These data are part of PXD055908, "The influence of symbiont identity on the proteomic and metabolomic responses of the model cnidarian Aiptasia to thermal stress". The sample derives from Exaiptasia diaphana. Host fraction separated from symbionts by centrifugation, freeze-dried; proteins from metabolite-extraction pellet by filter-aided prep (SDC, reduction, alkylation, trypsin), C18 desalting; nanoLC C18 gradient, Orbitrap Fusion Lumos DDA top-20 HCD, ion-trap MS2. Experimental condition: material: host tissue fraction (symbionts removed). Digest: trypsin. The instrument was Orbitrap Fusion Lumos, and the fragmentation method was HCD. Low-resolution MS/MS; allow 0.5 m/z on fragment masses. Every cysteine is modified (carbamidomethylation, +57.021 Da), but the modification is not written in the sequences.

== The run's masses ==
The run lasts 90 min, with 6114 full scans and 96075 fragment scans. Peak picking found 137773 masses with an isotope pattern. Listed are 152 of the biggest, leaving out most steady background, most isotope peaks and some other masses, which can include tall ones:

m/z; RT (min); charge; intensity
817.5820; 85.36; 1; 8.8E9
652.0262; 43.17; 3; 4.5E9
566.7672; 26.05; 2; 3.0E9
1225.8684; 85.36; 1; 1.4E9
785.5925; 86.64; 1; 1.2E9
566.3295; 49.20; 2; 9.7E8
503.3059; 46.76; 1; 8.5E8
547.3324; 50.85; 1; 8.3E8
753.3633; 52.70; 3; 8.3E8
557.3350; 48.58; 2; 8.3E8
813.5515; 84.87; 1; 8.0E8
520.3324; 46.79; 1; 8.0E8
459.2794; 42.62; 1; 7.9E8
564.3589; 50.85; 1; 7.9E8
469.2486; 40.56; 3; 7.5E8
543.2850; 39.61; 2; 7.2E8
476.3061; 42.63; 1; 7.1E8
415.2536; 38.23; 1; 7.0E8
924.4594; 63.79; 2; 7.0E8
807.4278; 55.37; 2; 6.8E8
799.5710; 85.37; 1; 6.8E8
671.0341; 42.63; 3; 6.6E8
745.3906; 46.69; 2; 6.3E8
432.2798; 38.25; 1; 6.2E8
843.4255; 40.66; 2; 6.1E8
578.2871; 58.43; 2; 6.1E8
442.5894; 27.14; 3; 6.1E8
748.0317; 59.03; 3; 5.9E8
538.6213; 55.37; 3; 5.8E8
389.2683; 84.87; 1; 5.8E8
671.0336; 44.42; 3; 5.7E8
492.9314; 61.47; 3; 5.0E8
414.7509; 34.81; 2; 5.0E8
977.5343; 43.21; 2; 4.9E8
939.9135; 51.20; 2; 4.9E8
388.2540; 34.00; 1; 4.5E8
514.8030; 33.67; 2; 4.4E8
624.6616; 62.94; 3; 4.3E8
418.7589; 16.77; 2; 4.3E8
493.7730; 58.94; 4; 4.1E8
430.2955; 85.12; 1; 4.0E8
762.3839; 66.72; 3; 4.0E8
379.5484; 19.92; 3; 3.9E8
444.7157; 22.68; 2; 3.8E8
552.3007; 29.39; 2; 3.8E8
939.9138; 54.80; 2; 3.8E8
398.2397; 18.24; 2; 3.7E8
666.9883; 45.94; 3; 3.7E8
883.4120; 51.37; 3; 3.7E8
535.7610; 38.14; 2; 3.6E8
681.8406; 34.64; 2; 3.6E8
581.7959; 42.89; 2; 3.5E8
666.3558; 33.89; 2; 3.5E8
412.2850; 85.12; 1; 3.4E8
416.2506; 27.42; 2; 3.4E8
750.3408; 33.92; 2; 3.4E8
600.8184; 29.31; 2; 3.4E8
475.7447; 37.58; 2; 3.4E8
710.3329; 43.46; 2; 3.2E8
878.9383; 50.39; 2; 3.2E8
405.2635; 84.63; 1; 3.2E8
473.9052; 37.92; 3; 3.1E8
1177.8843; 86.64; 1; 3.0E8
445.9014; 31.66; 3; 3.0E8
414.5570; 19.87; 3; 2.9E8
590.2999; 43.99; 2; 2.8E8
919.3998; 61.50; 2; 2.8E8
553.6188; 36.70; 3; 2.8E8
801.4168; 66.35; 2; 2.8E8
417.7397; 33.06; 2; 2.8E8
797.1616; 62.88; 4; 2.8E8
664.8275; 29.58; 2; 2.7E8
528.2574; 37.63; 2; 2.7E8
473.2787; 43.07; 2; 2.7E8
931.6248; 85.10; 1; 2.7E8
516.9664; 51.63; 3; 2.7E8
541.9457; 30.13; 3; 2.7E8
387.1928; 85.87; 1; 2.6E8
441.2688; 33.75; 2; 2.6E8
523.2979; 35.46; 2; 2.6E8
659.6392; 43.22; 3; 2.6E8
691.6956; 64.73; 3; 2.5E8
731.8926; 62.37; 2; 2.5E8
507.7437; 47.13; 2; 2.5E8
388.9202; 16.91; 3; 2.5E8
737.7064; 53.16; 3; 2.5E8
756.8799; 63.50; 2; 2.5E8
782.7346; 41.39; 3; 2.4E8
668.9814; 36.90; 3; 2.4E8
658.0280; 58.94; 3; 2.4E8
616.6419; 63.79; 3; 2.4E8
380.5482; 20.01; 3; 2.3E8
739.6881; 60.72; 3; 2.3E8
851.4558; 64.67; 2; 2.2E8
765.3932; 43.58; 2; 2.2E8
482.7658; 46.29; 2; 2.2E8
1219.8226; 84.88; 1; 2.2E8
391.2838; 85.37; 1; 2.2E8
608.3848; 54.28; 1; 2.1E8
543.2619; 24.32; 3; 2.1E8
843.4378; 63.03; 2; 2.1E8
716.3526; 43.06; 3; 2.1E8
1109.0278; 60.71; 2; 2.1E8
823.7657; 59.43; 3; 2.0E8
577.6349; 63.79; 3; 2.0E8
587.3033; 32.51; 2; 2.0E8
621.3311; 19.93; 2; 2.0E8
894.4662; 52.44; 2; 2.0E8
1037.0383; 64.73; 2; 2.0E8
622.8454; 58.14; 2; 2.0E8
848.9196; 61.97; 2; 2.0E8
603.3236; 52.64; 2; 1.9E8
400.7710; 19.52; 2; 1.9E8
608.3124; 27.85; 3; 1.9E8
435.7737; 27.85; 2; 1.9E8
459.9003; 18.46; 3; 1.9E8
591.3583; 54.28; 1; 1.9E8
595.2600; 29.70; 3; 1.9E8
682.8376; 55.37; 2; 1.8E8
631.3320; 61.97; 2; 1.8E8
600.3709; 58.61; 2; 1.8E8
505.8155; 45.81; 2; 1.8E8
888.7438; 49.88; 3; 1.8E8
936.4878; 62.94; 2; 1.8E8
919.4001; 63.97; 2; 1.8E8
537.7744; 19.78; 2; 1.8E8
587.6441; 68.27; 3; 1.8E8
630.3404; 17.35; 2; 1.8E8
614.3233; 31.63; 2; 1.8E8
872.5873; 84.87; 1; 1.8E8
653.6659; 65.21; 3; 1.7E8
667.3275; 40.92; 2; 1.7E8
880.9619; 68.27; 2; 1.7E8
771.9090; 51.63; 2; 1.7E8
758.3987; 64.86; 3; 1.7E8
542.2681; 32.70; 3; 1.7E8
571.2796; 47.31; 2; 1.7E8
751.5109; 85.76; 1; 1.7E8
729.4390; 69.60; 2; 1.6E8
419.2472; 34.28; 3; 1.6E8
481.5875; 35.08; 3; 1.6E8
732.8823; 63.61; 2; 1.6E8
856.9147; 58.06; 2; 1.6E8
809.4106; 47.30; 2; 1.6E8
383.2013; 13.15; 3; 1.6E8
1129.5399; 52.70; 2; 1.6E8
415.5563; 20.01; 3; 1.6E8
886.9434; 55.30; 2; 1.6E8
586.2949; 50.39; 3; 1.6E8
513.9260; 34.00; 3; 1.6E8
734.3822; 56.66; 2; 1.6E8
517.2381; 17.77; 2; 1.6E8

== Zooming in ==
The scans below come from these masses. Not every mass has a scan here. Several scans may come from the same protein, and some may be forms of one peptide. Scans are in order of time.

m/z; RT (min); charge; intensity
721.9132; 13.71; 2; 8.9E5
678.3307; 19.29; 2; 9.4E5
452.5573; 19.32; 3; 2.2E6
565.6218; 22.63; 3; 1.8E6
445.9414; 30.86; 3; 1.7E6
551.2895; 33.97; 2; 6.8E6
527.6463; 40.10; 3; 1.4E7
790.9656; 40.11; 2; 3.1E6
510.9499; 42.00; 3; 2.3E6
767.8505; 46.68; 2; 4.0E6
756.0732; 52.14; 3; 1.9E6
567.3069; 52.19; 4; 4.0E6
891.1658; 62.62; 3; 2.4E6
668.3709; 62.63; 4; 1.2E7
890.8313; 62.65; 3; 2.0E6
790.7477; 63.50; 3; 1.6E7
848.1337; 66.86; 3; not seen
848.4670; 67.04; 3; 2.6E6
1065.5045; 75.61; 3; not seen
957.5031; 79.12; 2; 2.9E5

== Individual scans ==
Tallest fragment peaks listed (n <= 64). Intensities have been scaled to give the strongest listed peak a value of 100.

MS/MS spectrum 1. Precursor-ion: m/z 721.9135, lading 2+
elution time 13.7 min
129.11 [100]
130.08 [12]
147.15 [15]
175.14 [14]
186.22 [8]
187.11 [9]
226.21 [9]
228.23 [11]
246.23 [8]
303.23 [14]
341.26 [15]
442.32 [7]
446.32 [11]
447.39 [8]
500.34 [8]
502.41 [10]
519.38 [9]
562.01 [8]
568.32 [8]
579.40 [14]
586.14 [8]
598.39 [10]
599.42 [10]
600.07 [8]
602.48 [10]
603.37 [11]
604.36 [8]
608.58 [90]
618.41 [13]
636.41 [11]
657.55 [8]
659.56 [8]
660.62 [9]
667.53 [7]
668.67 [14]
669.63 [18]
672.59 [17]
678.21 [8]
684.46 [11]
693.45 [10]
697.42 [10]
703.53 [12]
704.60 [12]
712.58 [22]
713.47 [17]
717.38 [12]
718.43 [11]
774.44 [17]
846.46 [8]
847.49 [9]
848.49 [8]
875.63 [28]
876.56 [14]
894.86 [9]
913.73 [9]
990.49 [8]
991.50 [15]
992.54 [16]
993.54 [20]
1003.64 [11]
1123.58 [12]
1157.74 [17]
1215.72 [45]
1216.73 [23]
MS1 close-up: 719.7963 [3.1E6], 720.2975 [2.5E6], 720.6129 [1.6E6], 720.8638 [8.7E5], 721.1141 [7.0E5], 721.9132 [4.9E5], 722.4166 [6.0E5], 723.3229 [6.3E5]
Ions assigned: [(147.15, "y1 +K"), (246.23, "y2 +V"), (303.23, "y3 +G"), (519.38, "y5 +TD"), (618.41, "y6 +V"), (717.38, "y7 +V"), (774.44, "y8 +G"), (875.63, "y9 +T"), (1003.64, "y10 +K"), (1215.72, "y12 +PD"), (608.58, "y12++"), (672.59, "y13++ +K"), (228.23, "b2 +VK"), (568.32, "b5 +PDK"), (129.11, "y1-H2O"), (1123.58, "b11-NH3"), (562.01, "b11-H2O++"), (876.56, "y9 13C"), (1216.73, "y12 13C")]
Best match: VKPDKTGVVTDGVK - 99%

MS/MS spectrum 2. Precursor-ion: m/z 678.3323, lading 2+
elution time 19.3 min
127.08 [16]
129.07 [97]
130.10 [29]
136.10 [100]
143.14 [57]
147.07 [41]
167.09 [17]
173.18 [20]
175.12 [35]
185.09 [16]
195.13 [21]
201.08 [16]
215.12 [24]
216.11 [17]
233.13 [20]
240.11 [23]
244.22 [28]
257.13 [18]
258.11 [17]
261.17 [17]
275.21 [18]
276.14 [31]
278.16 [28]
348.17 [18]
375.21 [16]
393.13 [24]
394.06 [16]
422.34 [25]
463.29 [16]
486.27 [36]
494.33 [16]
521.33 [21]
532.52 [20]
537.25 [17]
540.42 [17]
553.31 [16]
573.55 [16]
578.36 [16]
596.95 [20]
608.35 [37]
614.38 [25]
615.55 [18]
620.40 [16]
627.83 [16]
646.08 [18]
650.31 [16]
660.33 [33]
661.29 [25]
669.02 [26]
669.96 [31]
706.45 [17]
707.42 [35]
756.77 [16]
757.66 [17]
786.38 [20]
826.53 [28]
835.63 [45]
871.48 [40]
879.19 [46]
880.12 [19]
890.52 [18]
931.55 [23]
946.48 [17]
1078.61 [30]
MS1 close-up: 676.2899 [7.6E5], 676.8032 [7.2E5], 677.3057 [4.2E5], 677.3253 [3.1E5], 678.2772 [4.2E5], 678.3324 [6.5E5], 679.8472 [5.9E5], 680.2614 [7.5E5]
Ions assigned: [(147.07, "y1 +K"), (275.21, "y2 +K"), (422.34, "y3 +F"), (537.25, "y4 +D"), (608.35, "y5 +A"), (707.42, "y6 +V"), (835.63, "y7 +Q"), (1078.61, "y9 +DQ"), (278.16, "b2 +YN"), (393.13, "b3 +D"), (521.33, "b4 +Q"), (129.07, "y1-H2O"), (257.13, "y2-H2O"), (946.48, "y8-NH3"), (261.17, "b2-NH3"), (375.21, "b3-H2O")]
Best match: YNDQQVADFKK - 99%

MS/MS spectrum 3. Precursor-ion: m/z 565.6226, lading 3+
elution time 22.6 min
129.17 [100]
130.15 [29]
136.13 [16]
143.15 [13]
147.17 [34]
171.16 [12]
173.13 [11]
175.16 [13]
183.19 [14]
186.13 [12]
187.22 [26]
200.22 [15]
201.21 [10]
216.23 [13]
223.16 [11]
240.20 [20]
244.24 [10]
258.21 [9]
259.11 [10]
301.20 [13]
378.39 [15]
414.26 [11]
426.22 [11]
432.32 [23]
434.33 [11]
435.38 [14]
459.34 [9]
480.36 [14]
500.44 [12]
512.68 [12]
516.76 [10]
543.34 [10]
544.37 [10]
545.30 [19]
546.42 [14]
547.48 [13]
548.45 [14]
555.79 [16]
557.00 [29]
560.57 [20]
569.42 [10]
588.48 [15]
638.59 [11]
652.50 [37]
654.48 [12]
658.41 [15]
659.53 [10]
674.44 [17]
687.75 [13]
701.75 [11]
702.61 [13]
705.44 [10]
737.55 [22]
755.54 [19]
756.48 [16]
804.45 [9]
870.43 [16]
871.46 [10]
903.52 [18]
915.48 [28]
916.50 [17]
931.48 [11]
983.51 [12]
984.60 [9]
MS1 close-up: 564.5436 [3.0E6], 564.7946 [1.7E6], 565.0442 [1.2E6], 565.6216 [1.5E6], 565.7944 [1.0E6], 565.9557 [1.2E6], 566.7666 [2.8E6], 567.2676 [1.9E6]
Ions assigned: none made
Best match: no reliable match

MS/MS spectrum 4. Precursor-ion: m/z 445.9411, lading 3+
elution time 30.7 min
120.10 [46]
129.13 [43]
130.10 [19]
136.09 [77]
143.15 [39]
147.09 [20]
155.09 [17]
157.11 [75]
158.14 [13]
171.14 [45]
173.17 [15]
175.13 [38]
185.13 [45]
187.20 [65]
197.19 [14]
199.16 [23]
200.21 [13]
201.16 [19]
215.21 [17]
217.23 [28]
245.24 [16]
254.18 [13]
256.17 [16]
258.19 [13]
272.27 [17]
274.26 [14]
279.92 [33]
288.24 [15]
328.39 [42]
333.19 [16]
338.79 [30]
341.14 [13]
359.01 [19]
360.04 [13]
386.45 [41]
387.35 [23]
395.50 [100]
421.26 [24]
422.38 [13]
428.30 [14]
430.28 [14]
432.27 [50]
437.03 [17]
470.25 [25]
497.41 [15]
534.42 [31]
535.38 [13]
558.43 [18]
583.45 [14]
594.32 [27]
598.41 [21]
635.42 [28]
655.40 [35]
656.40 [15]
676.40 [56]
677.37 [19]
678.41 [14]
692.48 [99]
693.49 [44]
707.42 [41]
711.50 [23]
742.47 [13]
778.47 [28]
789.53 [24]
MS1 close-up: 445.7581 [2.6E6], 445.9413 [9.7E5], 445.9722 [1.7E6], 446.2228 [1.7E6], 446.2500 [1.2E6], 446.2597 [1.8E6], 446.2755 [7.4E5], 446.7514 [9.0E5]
Ions assigned: [(175.13, "y1 +R"), (272.27, "y2 +P"), (497.41, "y4 +PK"), (598.41, "y5 +T"), (711.50, "y6 +L"), (185.13, "b2 +AI"), (256.17, "b3 +A"), (254.18, "y2-H2O"), (157.11, "a2 or y1-H2O")]
Best match: AIAAANILTPKPR - 95%

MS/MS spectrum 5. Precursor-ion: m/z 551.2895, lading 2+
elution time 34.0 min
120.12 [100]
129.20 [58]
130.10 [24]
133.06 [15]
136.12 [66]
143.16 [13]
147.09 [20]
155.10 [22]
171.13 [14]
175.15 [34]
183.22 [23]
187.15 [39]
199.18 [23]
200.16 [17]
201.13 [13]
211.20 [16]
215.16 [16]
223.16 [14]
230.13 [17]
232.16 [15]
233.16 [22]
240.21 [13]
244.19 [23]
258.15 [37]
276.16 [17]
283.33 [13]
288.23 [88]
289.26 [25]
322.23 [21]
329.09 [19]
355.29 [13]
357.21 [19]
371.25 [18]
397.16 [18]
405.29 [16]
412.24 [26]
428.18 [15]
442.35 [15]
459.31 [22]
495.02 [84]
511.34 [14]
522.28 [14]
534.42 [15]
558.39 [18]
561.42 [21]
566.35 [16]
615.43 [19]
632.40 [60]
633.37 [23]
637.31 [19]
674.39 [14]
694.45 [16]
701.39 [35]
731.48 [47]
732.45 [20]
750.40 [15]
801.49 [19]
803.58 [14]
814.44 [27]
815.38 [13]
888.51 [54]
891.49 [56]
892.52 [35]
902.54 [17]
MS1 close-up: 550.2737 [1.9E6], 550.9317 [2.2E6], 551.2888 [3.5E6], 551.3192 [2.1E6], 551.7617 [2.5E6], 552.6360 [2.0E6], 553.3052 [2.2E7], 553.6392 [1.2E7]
Ions assigned: [(175.15, "y1 +R"), (288.23, "y2 +L"), (561.42, "y5 +SAD"), (632.40, "y6 +A"), (731.48, "y7 +V"), (891.49, "y8 +C"), (495.02, "y9++ +P"), (211.20, "b2 +LP"), (371.25, "b3 +C"), (814.44, "b8"), (183.22, "a2"), (442.35, "a4"), (633.37, "y6 13C"), (732.45, "y7 13C"), (815.38, "b8 13C"), (892.52, "y8 13C")]
Best match: LPCVASADLR - 99%

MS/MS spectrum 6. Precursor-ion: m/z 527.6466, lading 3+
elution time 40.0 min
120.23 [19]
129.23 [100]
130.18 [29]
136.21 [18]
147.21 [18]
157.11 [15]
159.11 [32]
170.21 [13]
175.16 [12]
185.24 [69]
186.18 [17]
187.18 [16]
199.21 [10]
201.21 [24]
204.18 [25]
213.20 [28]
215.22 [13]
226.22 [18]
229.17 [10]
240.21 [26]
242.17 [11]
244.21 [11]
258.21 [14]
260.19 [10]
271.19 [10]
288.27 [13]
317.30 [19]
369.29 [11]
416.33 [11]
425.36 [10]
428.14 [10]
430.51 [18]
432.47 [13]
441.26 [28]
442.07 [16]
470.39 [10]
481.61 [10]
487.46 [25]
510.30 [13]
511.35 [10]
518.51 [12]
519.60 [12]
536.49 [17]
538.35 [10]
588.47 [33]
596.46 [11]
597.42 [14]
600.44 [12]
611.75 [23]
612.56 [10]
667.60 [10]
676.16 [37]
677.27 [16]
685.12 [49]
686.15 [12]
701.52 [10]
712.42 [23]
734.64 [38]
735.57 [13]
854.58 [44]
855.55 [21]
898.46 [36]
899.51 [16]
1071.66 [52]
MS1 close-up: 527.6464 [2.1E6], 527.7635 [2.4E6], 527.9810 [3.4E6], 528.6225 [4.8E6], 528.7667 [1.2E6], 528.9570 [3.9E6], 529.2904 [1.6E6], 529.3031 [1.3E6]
Ions assigned: [(147.21, "y1 +K"), (204.18, "y2 +G"), (317.30, "y3 +L"), (159.11, "y3++"), (854.58, "y8"), (428.14, "y8++"), (685.12, "y12++"), (734.64, "y13++ +V"), (213.20, "b2 +IV"), (129.23, "y1-H2O"), (676.16, "y12-H2O++"), (185.24, "a2"), (470.39, "b4 or b8++"), (855.55, "y8 13C")]
Best match: IVEQEKPDIVLLGK - 99%

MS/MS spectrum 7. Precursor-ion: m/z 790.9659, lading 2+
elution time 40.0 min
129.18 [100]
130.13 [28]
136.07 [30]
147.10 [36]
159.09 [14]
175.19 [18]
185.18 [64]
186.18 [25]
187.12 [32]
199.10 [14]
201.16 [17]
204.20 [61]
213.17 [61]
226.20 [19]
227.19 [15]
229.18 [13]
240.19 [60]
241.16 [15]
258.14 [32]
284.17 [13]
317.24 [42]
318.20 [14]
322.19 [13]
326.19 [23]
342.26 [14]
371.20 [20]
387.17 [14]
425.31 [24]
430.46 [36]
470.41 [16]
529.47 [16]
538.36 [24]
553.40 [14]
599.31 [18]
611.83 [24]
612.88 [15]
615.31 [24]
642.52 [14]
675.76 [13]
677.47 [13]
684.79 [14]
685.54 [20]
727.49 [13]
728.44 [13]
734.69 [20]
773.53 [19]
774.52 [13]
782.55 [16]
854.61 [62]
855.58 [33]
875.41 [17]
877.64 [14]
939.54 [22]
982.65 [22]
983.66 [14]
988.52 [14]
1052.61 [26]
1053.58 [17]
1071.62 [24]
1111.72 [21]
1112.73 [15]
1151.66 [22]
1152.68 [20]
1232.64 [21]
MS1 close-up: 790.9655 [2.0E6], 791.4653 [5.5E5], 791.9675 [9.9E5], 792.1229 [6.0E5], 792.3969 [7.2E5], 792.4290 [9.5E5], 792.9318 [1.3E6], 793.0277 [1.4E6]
Same neutral mass as scan 6, in a different charge state and at about the same time. Recurring here: scan 6's b2, y1, y2, y3, y8 and y13++.
Ions assigned: [(147.10, "y1 +K"), (204.20, "y2 +G"), (317.24, "y3 +L"), (430.46, "y4 +L"), (529.47, "y5 +V"), (642.52, "y6 +I"), (854.61, "y8 +PD"), (982.65, "y9 +K"), (1111.72, "y10 +E"), (734.69, "y13++ +VEQ"), (213.17, "b2 +IV"), (342.26, "b3 +E"), (599.31, "b5 +QE"), (727.49, "b6 +K"), (939.54, "b8 +PD"), (1052.61, "b9 +I"), (1151.66, "b10 +V"), (129.18, "y1-H2O"), (187.12, "y2-NH3"), (185.18, "a2"), (470.41, "b4 or b8++"), (855.58, "y8 13C"), (983.66, "y9 13C"), (1053.58, "b9 13C"), (1112.73, "y10 13C"), (1152.68, "b10 13C")]
Best match: IVEQEKPDIVLLGK - 99%

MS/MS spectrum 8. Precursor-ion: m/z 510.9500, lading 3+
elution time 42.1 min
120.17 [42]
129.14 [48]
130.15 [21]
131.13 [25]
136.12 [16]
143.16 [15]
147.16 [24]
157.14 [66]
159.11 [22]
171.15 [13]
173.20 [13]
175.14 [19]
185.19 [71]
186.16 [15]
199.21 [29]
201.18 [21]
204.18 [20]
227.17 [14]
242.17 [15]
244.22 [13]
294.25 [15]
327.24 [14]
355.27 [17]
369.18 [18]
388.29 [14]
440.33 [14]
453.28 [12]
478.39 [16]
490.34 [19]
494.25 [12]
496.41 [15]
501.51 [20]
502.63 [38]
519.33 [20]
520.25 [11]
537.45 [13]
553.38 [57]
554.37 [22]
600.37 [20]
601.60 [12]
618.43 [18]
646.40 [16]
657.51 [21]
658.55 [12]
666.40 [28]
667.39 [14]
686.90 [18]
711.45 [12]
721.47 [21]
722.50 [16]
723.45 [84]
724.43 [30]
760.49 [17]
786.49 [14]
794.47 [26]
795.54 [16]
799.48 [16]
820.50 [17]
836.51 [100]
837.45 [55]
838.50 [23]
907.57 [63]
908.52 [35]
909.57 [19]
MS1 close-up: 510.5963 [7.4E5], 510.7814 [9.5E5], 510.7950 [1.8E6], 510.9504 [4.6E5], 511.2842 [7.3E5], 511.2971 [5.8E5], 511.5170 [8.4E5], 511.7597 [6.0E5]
Ions assigned: [(147.16, "y1 +K"), (204.18, "y2 +G"), (646.40, "y6"), (686.90, "y13++"), (159.11, "b2 +SA"), (786.49, "b8"), (129.14, "y1-H2O"), (131.13, "a2")]
Best match: SAGIKVETVDDLVGK - 90%

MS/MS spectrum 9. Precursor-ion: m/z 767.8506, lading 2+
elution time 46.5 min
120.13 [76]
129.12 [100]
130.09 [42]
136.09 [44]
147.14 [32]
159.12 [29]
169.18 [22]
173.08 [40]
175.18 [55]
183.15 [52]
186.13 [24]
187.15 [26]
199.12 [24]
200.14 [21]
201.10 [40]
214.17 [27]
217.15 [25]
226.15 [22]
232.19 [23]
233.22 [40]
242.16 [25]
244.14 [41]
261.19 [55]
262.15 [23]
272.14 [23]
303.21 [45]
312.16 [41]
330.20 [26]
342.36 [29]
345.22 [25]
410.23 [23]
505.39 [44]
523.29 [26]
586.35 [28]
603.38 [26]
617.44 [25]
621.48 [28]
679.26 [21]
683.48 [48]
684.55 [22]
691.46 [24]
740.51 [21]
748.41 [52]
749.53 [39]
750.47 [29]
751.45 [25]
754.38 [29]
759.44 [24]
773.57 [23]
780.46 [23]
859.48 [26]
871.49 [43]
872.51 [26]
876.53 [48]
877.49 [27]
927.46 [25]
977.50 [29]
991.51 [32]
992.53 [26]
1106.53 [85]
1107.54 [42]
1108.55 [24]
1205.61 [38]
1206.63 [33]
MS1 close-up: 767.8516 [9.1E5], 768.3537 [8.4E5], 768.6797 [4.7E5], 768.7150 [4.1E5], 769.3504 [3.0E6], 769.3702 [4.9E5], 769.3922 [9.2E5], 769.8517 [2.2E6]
Ions assigned: [(175.18, "y1 +R"), (232.19, "y2 +G"), (345.22, "y3 +L"), (505.39, "y4 +C"), (691.46, "y5 +W"), (748.41, "y6 +G"), (876.53, "y7 +Q"), (991.51, "y8 +D"), (1106.53, "y9 +D"), (1205.61, "y10 +V"), (603.38, "y10++"), (201.10, "b2 +LS"), (330.20, "b3 +E"), (214.17, "y2-H2O"), (859.48, "y7-NH3"), (183.15, "b2-H2O"), (312.16, "b3-H2O"), (173.08, "a2"), (159.12, "imm W"), (877.49, "y7 13C"), (1107.54, "y9 13C"), (1206.63, "y10 13C")]
Best match: LSEVDDQGWCLGR - 99%

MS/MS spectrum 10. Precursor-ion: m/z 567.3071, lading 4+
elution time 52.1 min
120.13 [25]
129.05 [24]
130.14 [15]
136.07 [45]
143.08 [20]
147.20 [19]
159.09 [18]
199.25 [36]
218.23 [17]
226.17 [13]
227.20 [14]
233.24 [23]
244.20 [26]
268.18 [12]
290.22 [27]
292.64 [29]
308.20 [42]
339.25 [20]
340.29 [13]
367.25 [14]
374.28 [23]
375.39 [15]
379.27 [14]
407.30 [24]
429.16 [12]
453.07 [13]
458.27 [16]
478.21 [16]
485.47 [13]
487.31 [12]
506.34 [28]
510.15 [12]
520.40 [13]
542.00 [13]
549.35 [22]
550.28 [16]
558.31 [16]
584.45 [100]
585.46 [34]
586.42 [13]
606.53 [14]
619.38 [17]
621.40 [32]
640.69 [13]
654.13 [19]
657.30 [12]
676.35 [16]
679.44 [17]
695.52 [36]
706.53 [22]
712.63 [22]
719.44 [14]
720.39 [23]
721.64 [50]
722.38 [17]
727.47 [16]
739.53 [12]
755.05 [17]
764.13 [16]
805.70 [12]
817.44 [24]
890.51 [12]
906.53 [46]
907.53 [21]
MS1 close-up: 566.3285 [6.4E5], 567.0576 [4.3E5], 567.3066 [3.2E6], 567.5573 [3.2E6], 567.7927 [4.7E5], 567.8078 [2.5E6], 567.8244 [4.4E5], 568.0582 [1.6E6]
Ions assigned: [(147.20, "y1 +K"), (218.23, "y2 +A"), (374.28, "y4 +GV"), (487.31, "y5 +L"), (584.45, "y6 +P"), (308.20, "b3 +GIH"), (407.30, "b4 +V"), (721.64, "b13++"), (890.51, "b16++ +LQP"), (290.22, "b3-H2O"), (379.27, "a4"), (506.34, "b5 or y10++"), (619.38, "b6 or b11-H2O++"), (136.07, "imm Y"), (585.46, "y6 13C")]
Best match: GIHVVIDDKDYEGLQPLGVAK - 99%

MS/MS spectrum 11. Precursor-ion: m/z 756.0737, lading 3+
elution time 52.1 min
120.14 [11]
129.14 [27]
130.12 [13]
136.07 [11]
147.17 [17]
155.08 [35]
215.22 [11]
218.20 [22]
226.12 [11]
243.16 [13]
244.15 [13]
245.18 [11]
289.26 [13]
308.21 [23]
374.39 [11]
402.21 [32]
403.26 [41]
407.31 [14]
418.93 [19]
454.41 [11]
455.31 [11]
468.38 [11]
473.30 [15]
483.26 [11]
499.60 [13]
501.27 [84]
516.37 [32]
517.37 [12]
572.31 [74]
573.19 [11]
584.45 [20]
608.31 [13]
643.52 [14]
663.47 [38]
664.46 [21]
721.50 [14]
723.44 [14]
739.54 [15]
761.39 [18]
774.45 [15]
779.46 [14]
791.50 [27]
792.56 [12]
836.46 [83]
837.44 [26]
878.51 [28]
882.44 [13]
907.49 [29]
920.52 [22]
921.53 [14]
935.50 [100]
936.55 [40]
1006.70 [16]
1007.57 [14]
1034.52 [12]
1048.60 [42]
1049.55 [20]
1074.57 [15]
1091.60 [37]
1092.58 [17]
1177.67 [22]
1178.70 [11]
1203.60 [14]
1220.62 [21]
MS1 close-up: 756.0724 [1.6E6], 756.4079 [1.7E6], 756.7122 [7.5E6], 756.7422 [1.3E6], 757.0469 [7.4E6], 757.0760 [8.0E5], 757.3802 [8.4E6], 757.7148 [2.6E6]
Same neutral mass as scan 10, in a different charge state and at about the same time. Recurring here: scan 10's b3, b4, b13++, y1, y2, y4 and y6.
Ions assigned: [(147.17, "y1 +K"), (218.20, "y2 +A"), (374.39, "y4 +GV"), (584.45, "y6 +PL"), (882.44, "y9 +GLQ"), (1048.60, "y19++"), (308.21, "b3 +GIH"), (155.08, "b3++"), (407.31, "b4 +V"), (721.50, "b13++"), (129.14, "y1-H2O"), (1074.57, "b10-H2O"), (136.07, "imm Y")]
Best match: GIHVVIDDKDYEGLQPLGVAK - 99%

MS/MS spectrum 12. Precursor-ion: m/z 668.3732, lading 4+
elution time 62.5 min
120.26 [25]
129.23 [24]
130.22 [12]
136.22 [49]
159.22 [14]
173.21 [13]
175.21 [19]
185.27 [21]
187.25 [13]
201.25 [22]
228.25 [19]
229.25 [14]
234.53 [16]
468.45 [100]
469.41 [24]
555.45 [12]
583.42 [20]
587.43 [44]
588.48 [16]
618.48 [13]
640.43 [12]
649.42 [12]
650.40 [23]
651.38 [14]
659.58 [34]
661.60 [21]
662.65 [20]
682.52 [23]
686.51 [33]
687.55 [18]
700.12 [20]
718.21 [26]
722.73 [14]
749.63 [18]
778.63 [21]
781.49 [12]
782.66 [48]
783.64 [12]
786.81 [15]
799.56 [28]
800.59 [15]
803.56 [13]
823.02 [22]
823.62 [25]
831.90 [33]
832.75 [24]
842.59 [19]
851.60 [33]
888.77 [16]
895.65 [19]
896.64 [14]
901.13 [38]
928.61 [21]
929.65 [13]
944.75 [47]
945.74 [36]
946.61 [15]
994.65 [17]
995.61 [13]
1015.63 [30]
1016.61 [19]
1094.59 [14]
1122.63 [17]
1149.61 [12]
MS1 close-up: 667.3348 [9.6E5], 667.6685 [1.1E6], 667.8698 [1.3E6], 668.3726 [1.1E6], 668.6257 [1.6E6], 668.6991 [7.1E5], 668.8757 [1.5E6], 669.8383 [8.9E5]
Ions assigned: [(175.21, "y1 +R"), (468.45, "y4 +PPV"), (583.42, "y5 +D"), (682.52, "y6 +V"), (781.49, "y7 +V"), (895.65, "y8 +N"), (129.23, "b2++ +KK"), (661.60, "b13++"), (718.21, "b14++ +I"), (782.66, "b15++ +E"), (831.90, "b16++ +V"), (888.77, "b17++ +L"), (823.02, "b16-H2O++"), (469.41, "y4 13C"), (896.64, "y8 13C")]
Best match: KKPGDLGVDISPNIEVLNVVDPPVR - 99%

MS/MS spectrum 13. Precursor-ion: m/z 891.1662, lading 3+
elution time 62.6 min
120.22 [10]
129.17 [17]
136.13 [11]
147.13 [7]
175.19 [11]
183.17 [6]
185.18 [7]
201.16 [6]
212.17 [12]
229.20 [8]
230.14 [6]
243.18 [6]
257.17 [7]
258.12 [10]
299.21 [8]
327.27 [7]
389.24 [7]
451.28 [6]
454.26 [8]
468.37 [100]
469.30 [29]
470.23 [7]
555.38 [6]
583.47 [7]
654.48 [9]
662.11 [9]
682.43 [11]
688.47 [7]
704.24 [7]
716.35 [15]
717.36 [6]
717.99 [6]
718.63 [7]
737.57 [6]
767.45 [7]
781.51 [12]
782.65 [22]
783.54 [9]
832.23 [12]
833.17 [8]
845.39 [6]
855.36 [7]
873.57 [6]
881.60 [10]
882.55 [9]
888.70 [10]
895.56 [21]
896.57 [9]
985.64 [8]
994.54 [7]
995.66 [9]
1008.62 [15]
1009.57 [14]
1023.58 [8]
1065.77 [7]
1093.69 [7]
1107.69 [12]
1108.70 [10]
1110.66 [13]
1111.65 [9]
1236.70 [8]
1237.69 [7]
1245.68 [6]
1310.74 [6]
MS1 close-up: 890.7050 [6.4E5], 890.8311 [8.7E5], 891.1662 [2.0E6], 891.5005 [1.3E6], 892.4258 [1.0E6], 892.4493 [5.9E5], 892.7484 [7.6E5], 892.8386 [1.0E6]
Ions assigned: [(175.19, "y1 +R"), (468.37, "y4 +PPV"), (583.47, "y5 +D"), (682.43, "y6 +V"), (781.51, "y7 +V"), (895.56, "y8 +N"), (1008.62, "y9 +L"), (1107.69, "y10 +V"), (1236.70, "y11 +E"), (129.17, "b2++ +KK"), (1023.58, "b10"), (1110.66, "b11 +S"), (717.99, "b14++ +PNI"), (782.65, "b15++ +E"), (832.23, "b16++ +V"), (888.70, "b17++ +L"), (451.28, "y4-NH3"), (229.20, "a2"), (469.30, "y4 13C"), (896.57, "y8 13C"), (1108.70, "y10 13C"), (1111.65, "b11 13C"), (1237.69, "y11 13C")]
Best match: KKPGDLGVDISPNIEVLNVVDPPVR at M+1 - 98%

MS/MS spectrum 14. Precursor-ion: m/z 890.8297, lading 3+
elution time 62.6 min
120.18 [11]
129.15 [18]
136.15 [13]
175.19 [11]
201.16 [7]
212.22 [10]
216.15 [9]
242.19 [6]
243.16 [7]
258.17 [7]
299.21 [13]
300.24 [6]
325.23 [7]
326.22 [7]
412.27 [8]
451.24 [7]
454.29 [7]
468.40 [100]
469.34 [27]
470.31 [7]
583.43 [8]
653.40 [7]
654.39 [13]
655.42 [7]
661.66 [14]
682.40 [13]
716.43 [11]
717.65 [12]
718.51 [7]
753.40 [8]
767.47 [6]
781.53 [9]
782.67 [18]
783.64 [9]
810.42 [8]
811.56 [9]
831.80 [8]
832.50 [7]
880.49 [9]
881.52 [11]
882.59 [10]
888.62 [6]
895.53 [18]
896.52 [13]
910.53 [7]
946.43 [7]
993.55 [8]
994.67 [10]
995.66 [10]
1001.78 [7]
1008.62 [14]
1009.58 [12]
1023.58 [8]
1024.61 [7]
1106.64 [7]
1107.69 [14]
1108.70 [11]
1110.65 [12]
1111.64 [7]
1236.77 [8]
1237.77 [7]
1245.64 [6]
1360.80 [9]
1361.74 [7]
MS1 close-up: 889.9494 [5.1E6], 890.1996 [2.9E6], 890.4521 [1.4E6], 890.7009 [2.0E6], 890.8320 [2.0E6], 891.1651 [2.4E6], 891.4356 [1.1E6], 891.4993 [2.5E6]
Same neutral mass as scan 12, in a different charge state and at about the same time. Shared peaks include that scan's b16++, b17++, y1, y4, y5, y6, y7 and y8.
Ions assigned: [(175.19, "y1 +R"), (468.40, "y4 +PPV"), (583.43, "y5 +D"), (682.40, "y6 +V"), (781.53, "y7 +V"), (895.53, "y8 +N"), (1008.62, "y9 +L"), (1107.69, "y10 +V"), (1236.77, "y11 +E"), (129.15, "b2++ +KK"), (910.53, "b9"), (1023.58, "b10 +I"), (1110.65, "b11 +S"), (661.66, "b13++ +PN"), (782.67, "b15++ +IE"), (831.80, "b16++ +V"), (888.62, "b17++ +L"), (451.24, "y4-NH3"), (469.34, "y4 13C"), (896.52, "y8 13C"), (1108.70, "y10 13C"), (1111.64, "b11 13C"), (1237.77, "y11 13C")]
Best match: KKPGDLGVDISPNIEVLNVVDPPVR - 99%

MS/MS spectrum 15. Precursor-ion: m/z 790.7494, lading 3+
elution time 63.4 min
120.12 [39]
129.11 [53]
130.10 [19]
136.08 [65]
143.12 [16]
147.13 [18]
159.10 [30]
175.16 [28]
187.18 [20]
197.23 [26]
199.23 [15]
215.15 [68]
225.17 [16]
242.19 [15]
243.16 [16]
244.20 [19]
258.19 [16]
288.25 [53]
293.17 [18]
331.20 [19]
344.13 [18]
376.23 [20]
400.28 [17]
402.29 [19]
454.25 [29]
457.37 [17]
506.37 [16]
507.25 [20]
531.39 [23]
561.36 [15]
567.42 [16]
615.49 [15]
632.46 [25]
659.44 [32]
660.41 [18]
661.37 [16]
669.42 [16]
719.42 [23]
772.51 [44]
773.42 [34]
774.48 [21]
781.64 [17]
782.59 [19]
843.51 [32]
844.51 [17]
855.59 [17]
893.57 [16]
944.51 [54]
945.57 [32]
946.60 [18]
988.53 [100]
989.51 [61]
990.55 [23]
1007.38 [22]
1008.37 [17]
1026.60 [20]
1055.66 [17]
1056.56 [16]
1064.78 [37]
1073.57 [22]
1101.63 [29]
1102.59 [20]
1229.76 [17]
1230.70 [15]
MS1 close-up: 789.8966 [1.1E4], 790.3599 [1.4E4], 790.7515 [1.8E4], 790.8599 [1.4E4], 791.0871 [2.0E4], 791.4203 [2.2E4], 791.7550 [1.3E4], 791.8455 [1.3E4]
Against scan 5, the neutral mass is about 1268.66 Da heavier. Recurring here: scan 5's y1, y2, y5 and y6.
Ions assigned: [(175.16, "y1 +R"), (288.25, "y2 +L"), (561.36, "y5 +SAD"), (632.46, "y6 +A"), (988.53, "y9 +PCV"), (1101.63, "y10 +L"), (1229.76, "y11 +K"), (615.49, "y11++"), (893.57, "y16++"), (1007.38, "y19++ +GGL"), (1064.78, "y20++ +D"), (243.16, "b2 +EI"), (225.17, "b2-H2O"), (454.25, "b5-H2O"), (215.15, "a2"), (989.51, "y9 13C"), (1102.59, "y10 13C"), (1230.70, "y11 13C")]
Best match: EIDGGLENITVKLPCVASADLR - 90%

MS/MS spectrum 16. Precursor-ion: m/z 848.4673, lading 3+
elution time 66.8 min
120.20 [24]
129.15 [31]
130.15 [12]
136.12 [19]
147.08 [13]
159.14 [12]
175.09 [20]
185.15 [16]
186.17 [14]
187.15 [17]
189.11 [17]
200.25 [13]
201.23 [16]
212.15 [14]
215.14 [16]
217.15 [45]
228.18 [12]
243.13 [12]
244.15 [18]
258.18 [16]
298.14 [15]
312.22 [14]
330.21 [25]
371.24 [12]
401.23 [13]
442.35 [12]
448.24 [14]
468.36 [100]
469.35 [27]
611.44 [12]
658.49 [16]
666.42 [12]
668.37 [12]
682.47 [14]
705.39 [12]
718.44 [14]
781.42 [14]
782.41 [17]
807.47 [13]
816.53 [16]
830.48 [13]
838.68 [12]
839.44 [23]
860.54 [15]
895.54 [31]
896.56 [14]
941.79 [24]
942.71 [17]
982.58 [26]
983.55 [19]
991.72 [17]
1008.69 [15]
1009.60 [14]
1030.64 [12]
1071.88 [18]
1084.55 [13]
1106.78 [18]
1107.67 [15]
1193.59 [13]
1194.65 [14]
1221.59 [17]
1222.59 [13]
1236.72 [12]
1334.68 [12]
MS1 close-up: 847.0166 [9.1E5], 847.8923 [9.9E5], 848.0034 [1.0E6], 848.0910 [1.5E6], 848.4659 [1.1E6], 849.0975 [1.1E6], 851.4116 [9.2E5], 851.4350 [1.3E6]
Ions assigned: [(175.09, "y1 +R"), (371.24, "y3 +PV"), (468.36, "y4 +P"), (682.47, "y6 +VD"), (781.42, "y7 +V"), (1008.69, "y9 +LN"), (1107.67, "y10 +V"), (1236.72, "y11 +E"), (782.41, "b8"), (982.58, "b10 +IS"), (1193.59, "b12 +PN"), (718.44, "b14++ +IE"), (448.24, "b9++ or y8++"), (895.54, "y8 or b9"), (469.35, "y4 13C"), (983.55, "b10 13C")]
Best match: KPGDLGVDISPNIEVLNVVDPPVR at M+1 - 99%

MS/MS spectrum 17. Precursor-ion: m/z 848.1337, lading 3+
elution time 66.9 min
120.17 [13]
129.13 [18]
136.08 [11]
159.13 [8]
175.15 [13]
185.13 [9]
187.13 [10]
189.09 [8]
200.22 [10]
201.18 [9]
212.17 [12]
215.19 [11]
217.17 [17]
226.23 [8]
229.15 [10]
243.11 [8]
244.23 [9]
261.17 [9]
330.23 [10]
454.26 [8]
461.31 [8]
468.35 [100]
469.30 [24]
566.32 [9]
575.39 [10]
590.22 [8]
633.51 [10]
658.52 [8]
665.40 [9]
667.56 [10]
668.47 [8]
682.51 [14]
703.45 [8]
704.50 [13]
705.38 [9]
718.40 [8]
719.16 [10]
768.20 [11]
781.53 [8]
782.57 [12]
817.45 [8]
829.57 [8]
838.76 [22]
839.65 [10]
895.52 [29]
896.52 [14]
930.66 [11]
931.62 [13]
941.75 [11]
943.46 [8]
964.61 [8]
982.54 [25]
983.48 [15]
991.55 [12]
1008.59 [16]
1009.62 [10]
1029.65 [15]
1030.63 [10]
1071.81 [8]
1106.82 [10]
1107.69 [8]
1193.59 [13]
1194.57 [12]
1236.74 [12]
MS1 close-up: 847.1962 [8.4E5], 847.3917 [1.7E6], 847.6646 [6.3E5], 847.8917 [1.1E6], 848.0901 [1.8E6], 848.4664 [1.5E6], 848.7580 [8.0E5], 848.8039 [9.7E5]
Relative to scan 12, the neutral mass is about 128.08 Da lighter. The peaks in common include scan 12's y1, y4, y6 and y7. Moved by the same mass, divided by the ion's charge: that scan's b15++ to 718.40 (b14++ here), b16++ to 768.20 (b15++ here).
Ions assigned: [(175.15, "y1 +R"), (468.35, "y4 +PPV"), (682.51, "y6 +VD"), (781.53, "y7 +V"), (1008.59, "y9 +LN"), (1107.69, "y10 +V"), (1236.74, "y11 +E"), (226.23, "b2 +KP"), (782.57, "b8"), (982.54, "b10 +IS"), (1193.59, "b12 +PN"), (718.40, "b14++ +IE"), (768.20, "b15++ +V"), (566.32, "y5-NH3"), (665.40, "y6-NH3"), (991.55, "y9-NH3"), (895.52, "y8 or b9"), (469.30, "y4 13C"), (983.48, "b10 13C"), (1009.62, "y9 13C"), (1194.57, "b12 13C")]
Best match: KPGDLGVDISPNIEVLNVVDPPVR - 99%

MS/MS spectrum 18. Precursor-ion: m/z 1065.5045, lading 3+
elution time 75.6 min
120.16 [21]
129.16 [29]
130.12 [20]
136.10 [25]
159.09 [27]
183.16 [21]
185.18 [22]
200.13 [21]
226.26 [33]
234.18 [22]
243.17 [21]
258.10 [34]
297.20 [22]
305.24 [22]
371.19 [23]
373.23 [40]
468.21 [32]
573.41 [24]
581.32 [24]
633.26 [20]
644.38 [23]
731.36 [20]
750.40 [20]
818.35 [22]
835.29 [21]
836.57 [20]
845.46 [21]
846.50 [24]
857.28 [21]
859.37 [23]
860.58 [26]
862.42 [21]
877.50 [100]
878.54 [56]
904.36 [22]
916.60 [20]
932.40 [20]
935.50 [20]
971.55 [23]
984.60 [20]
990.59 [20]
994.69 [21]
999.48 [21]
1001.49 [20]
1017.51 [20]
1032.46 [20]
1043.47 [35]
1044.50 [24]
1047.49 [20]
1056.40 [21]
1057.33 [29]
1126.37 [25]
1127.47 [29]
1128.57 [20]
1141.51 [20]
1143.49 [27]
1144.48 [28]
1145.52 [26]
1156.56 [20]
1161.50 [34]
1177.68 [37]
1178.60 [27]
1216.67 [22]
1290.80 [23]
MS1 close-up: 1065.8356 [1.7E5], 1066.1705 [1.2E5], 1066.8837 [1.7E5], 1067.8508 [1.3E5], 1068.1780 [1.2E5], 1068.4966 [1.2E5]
Ions assigned: [(234.18, "y2 +SK"), (305.24, "y3 +A"), (468.21, "y4 +Y"), (581.32, "y5 +L"), (877.50, "y8 +PQA"), (1177.68, "y10 +NW"), (1290.80, "y11 +L"), (1017.51, "y18++"), (200.13, "b2 +QA"), (818.35, "b7"), (932.40, "b8 +N"), (1161.50, "b10 +QT"), (129.16, "y1-H2O"), (1043.47, "b9-NH3"), (1143.49, "b10-H2O"), (1144.48, "b10-NH3"), (1032.46, "a9"), (904.36, "a8 or y16++"), (136.10, "imm Y"), (159.09, "imm W"), (878.54, "y8 13C"), (1044.50, "b9-NH3 13C"), (1145.52, "b10-NH3 13C"), (1178.60, "y10 13C")]
Best match: QAIDDDCNQTPQM[Oxidation]LSGLLNWPQALYASK at M+1 - 90%

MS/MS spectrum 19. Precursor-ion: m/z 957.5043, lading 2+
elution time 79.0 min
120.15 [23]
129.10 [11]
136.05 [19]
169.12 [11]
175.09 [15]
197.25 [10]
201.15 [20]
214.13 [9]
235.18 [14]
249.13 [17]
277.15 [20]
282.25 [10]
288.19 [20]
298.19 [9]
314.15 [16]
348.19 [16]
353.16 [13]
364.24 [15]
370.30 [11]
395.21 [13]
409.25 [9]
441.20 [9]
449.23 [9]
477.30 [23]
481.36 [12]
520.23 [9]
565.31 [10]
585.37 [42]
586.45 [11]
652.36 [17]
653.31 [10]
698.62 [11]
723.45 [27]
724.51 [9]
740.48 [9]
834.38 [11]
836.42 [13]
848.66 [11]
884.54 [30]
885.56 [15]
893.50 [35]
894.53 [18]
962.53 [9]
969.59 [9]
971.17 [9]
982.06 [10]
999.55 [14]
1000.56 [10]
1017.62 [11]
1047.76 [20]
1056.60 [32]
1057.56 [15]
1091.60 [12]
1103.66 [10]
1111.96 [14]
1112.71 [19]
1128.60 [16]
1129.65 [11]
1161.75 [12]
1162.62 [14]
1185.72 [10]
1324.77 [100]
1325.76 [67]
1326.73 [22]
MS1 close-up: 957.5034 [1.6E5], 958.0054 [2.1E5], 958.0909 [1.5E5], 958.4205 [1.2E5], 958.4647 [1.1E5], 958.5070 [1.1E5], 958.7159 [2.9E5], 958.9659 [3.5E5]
Ions assigned: [(175.09, "y1 +R"), (288.19, "y2 +L"), (585.37, "y5 +PAE"), (884.54, "y7 +WL"), (999.55, "y8 +D"), (1128.60, "y9 +E"), (1324.77, "y11 +PV"), (277.15, "b2 +LY"), (348.19, "b3 +A"), (477.30, "b4 +E"), (249.13, "a2"), (449.23, "a4"), (136.05, "imm Y"), (586.45, "y5 13C"), (885.56, "y7 13C"), (1000.56, "y8 13C"), (1129.65, "y9 13C"), (1325.76, "y11 13C")]
Best match: LYAELPVEDWLPAELR - 99%

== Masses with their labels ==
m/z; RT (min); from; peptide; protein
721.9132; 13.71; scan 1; VKPDKTGVVTDGVK; Electron transfer flavoprotein subunit beta (A0A913XH80)
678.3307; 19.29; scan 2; YNDQQVADFKK; Serine/threonine-protein phosphatase CPPED1 (A0A913X6X3)
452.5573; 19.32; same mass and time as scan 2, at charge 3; YNDQQVADFKK; Serine/threonine-protein phosphatase CPPED1 (A0A913X6X3)
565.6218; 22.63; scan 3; unknown; -
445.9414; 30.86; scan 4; AIAAANILTPKPR; Serine/threonine-protein phosphatase CPPED1 (A0A913X6X3)
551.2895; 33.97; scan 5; LPCVASADLR; Electron transfer flavoprotein subunit beta (A0A913XH80)
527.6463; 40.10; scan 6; IVEQEKPDIVLLGK; Electron transfer flavoprotein subunit beta (A0A913XH80)
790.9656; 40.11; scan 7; IVEQEKPDIVLLGK; Electron transfer flavoprotein subunit beta (A0A913XH80)
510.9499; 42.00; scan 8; SAGIKVETVDDLVGK; Electron transfer flavoprotein subunit beta (A0A913XH80)
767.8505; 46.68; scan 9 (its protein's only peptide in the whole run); LSEVDDQGWCLGR; Protein kinase C and casein kinase substrate in neurons protein 2-like (A0A913WVF7) (rests on one peptide)
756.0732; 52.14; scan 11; GIHVVIDDKDYEGLQPLGVAK; Electron transfer flavoprotein subunit beta (A0A913XH80)
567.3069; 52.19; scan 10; GIHVVIDDKDYEGLQPLGVAK; Electron transfer flavoprotein subunit beta (A0A913XH80)
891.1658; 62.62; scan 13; KKPGDLGVDISPNIEVLNVVDPPVR at M+1; Electron transfer flavoprotein subunit beta (A0A913XH80)
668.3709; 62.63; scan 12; KKPGDLGVDISPNIEVLNVVDPPVR; Electron transfer flavoprotein subunit beta (A0A913XH80)
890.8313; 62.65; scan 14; KKPGDLGVDISPNIEVLNVVDPPVR; Electron transfer flavoprotein subunit beta (A0A913XH80)
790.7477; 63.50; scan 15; EIDGGLENITVKLPCVASADLR; Electron transfer flavoprotein subunit beta (A0A913XH80)
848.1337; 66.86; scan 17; KPGDLGVDISPNIEVLNVVDPPVR; Electron transfer flavoprotein subunit beta (A0A913XH80)
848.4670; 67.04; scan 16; KPGDLGVDISPNIEVLNVVDPPVR at M+1; Electron transfer flavoprotein subunit beta (A0A913XH80)
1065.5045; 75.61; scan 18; QAIDDDCNQTPQM[Oxidation]LSGLLNWPQALYASK at M+1; Electron transfer flavoprotein subunit beta (A0A913XH80)
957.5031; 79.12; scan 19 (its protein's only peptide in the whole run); LYAELPVEDWLPAELR; chitin synthase (A0A913X684) (rests on one peptide)

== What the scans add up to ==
- Scans 1, 5, 6, 7, 8, 10, 11, 12, 13, 14, 15, 16, 17 and 18: 9 peptides of Electron transfer flavoprotein subunit beta (A0A913XH80). These scans cover residues 22-35, 86-106, 111-152, 165-186 and 209-248 of its 256 residues.
- Scans 2 and 4: 2 peptides of Serine/threonine-protein phosphatase CPPED1 (A0A913X6X3). These scans cover residues 69-81 and 98-108 of its 303 residues.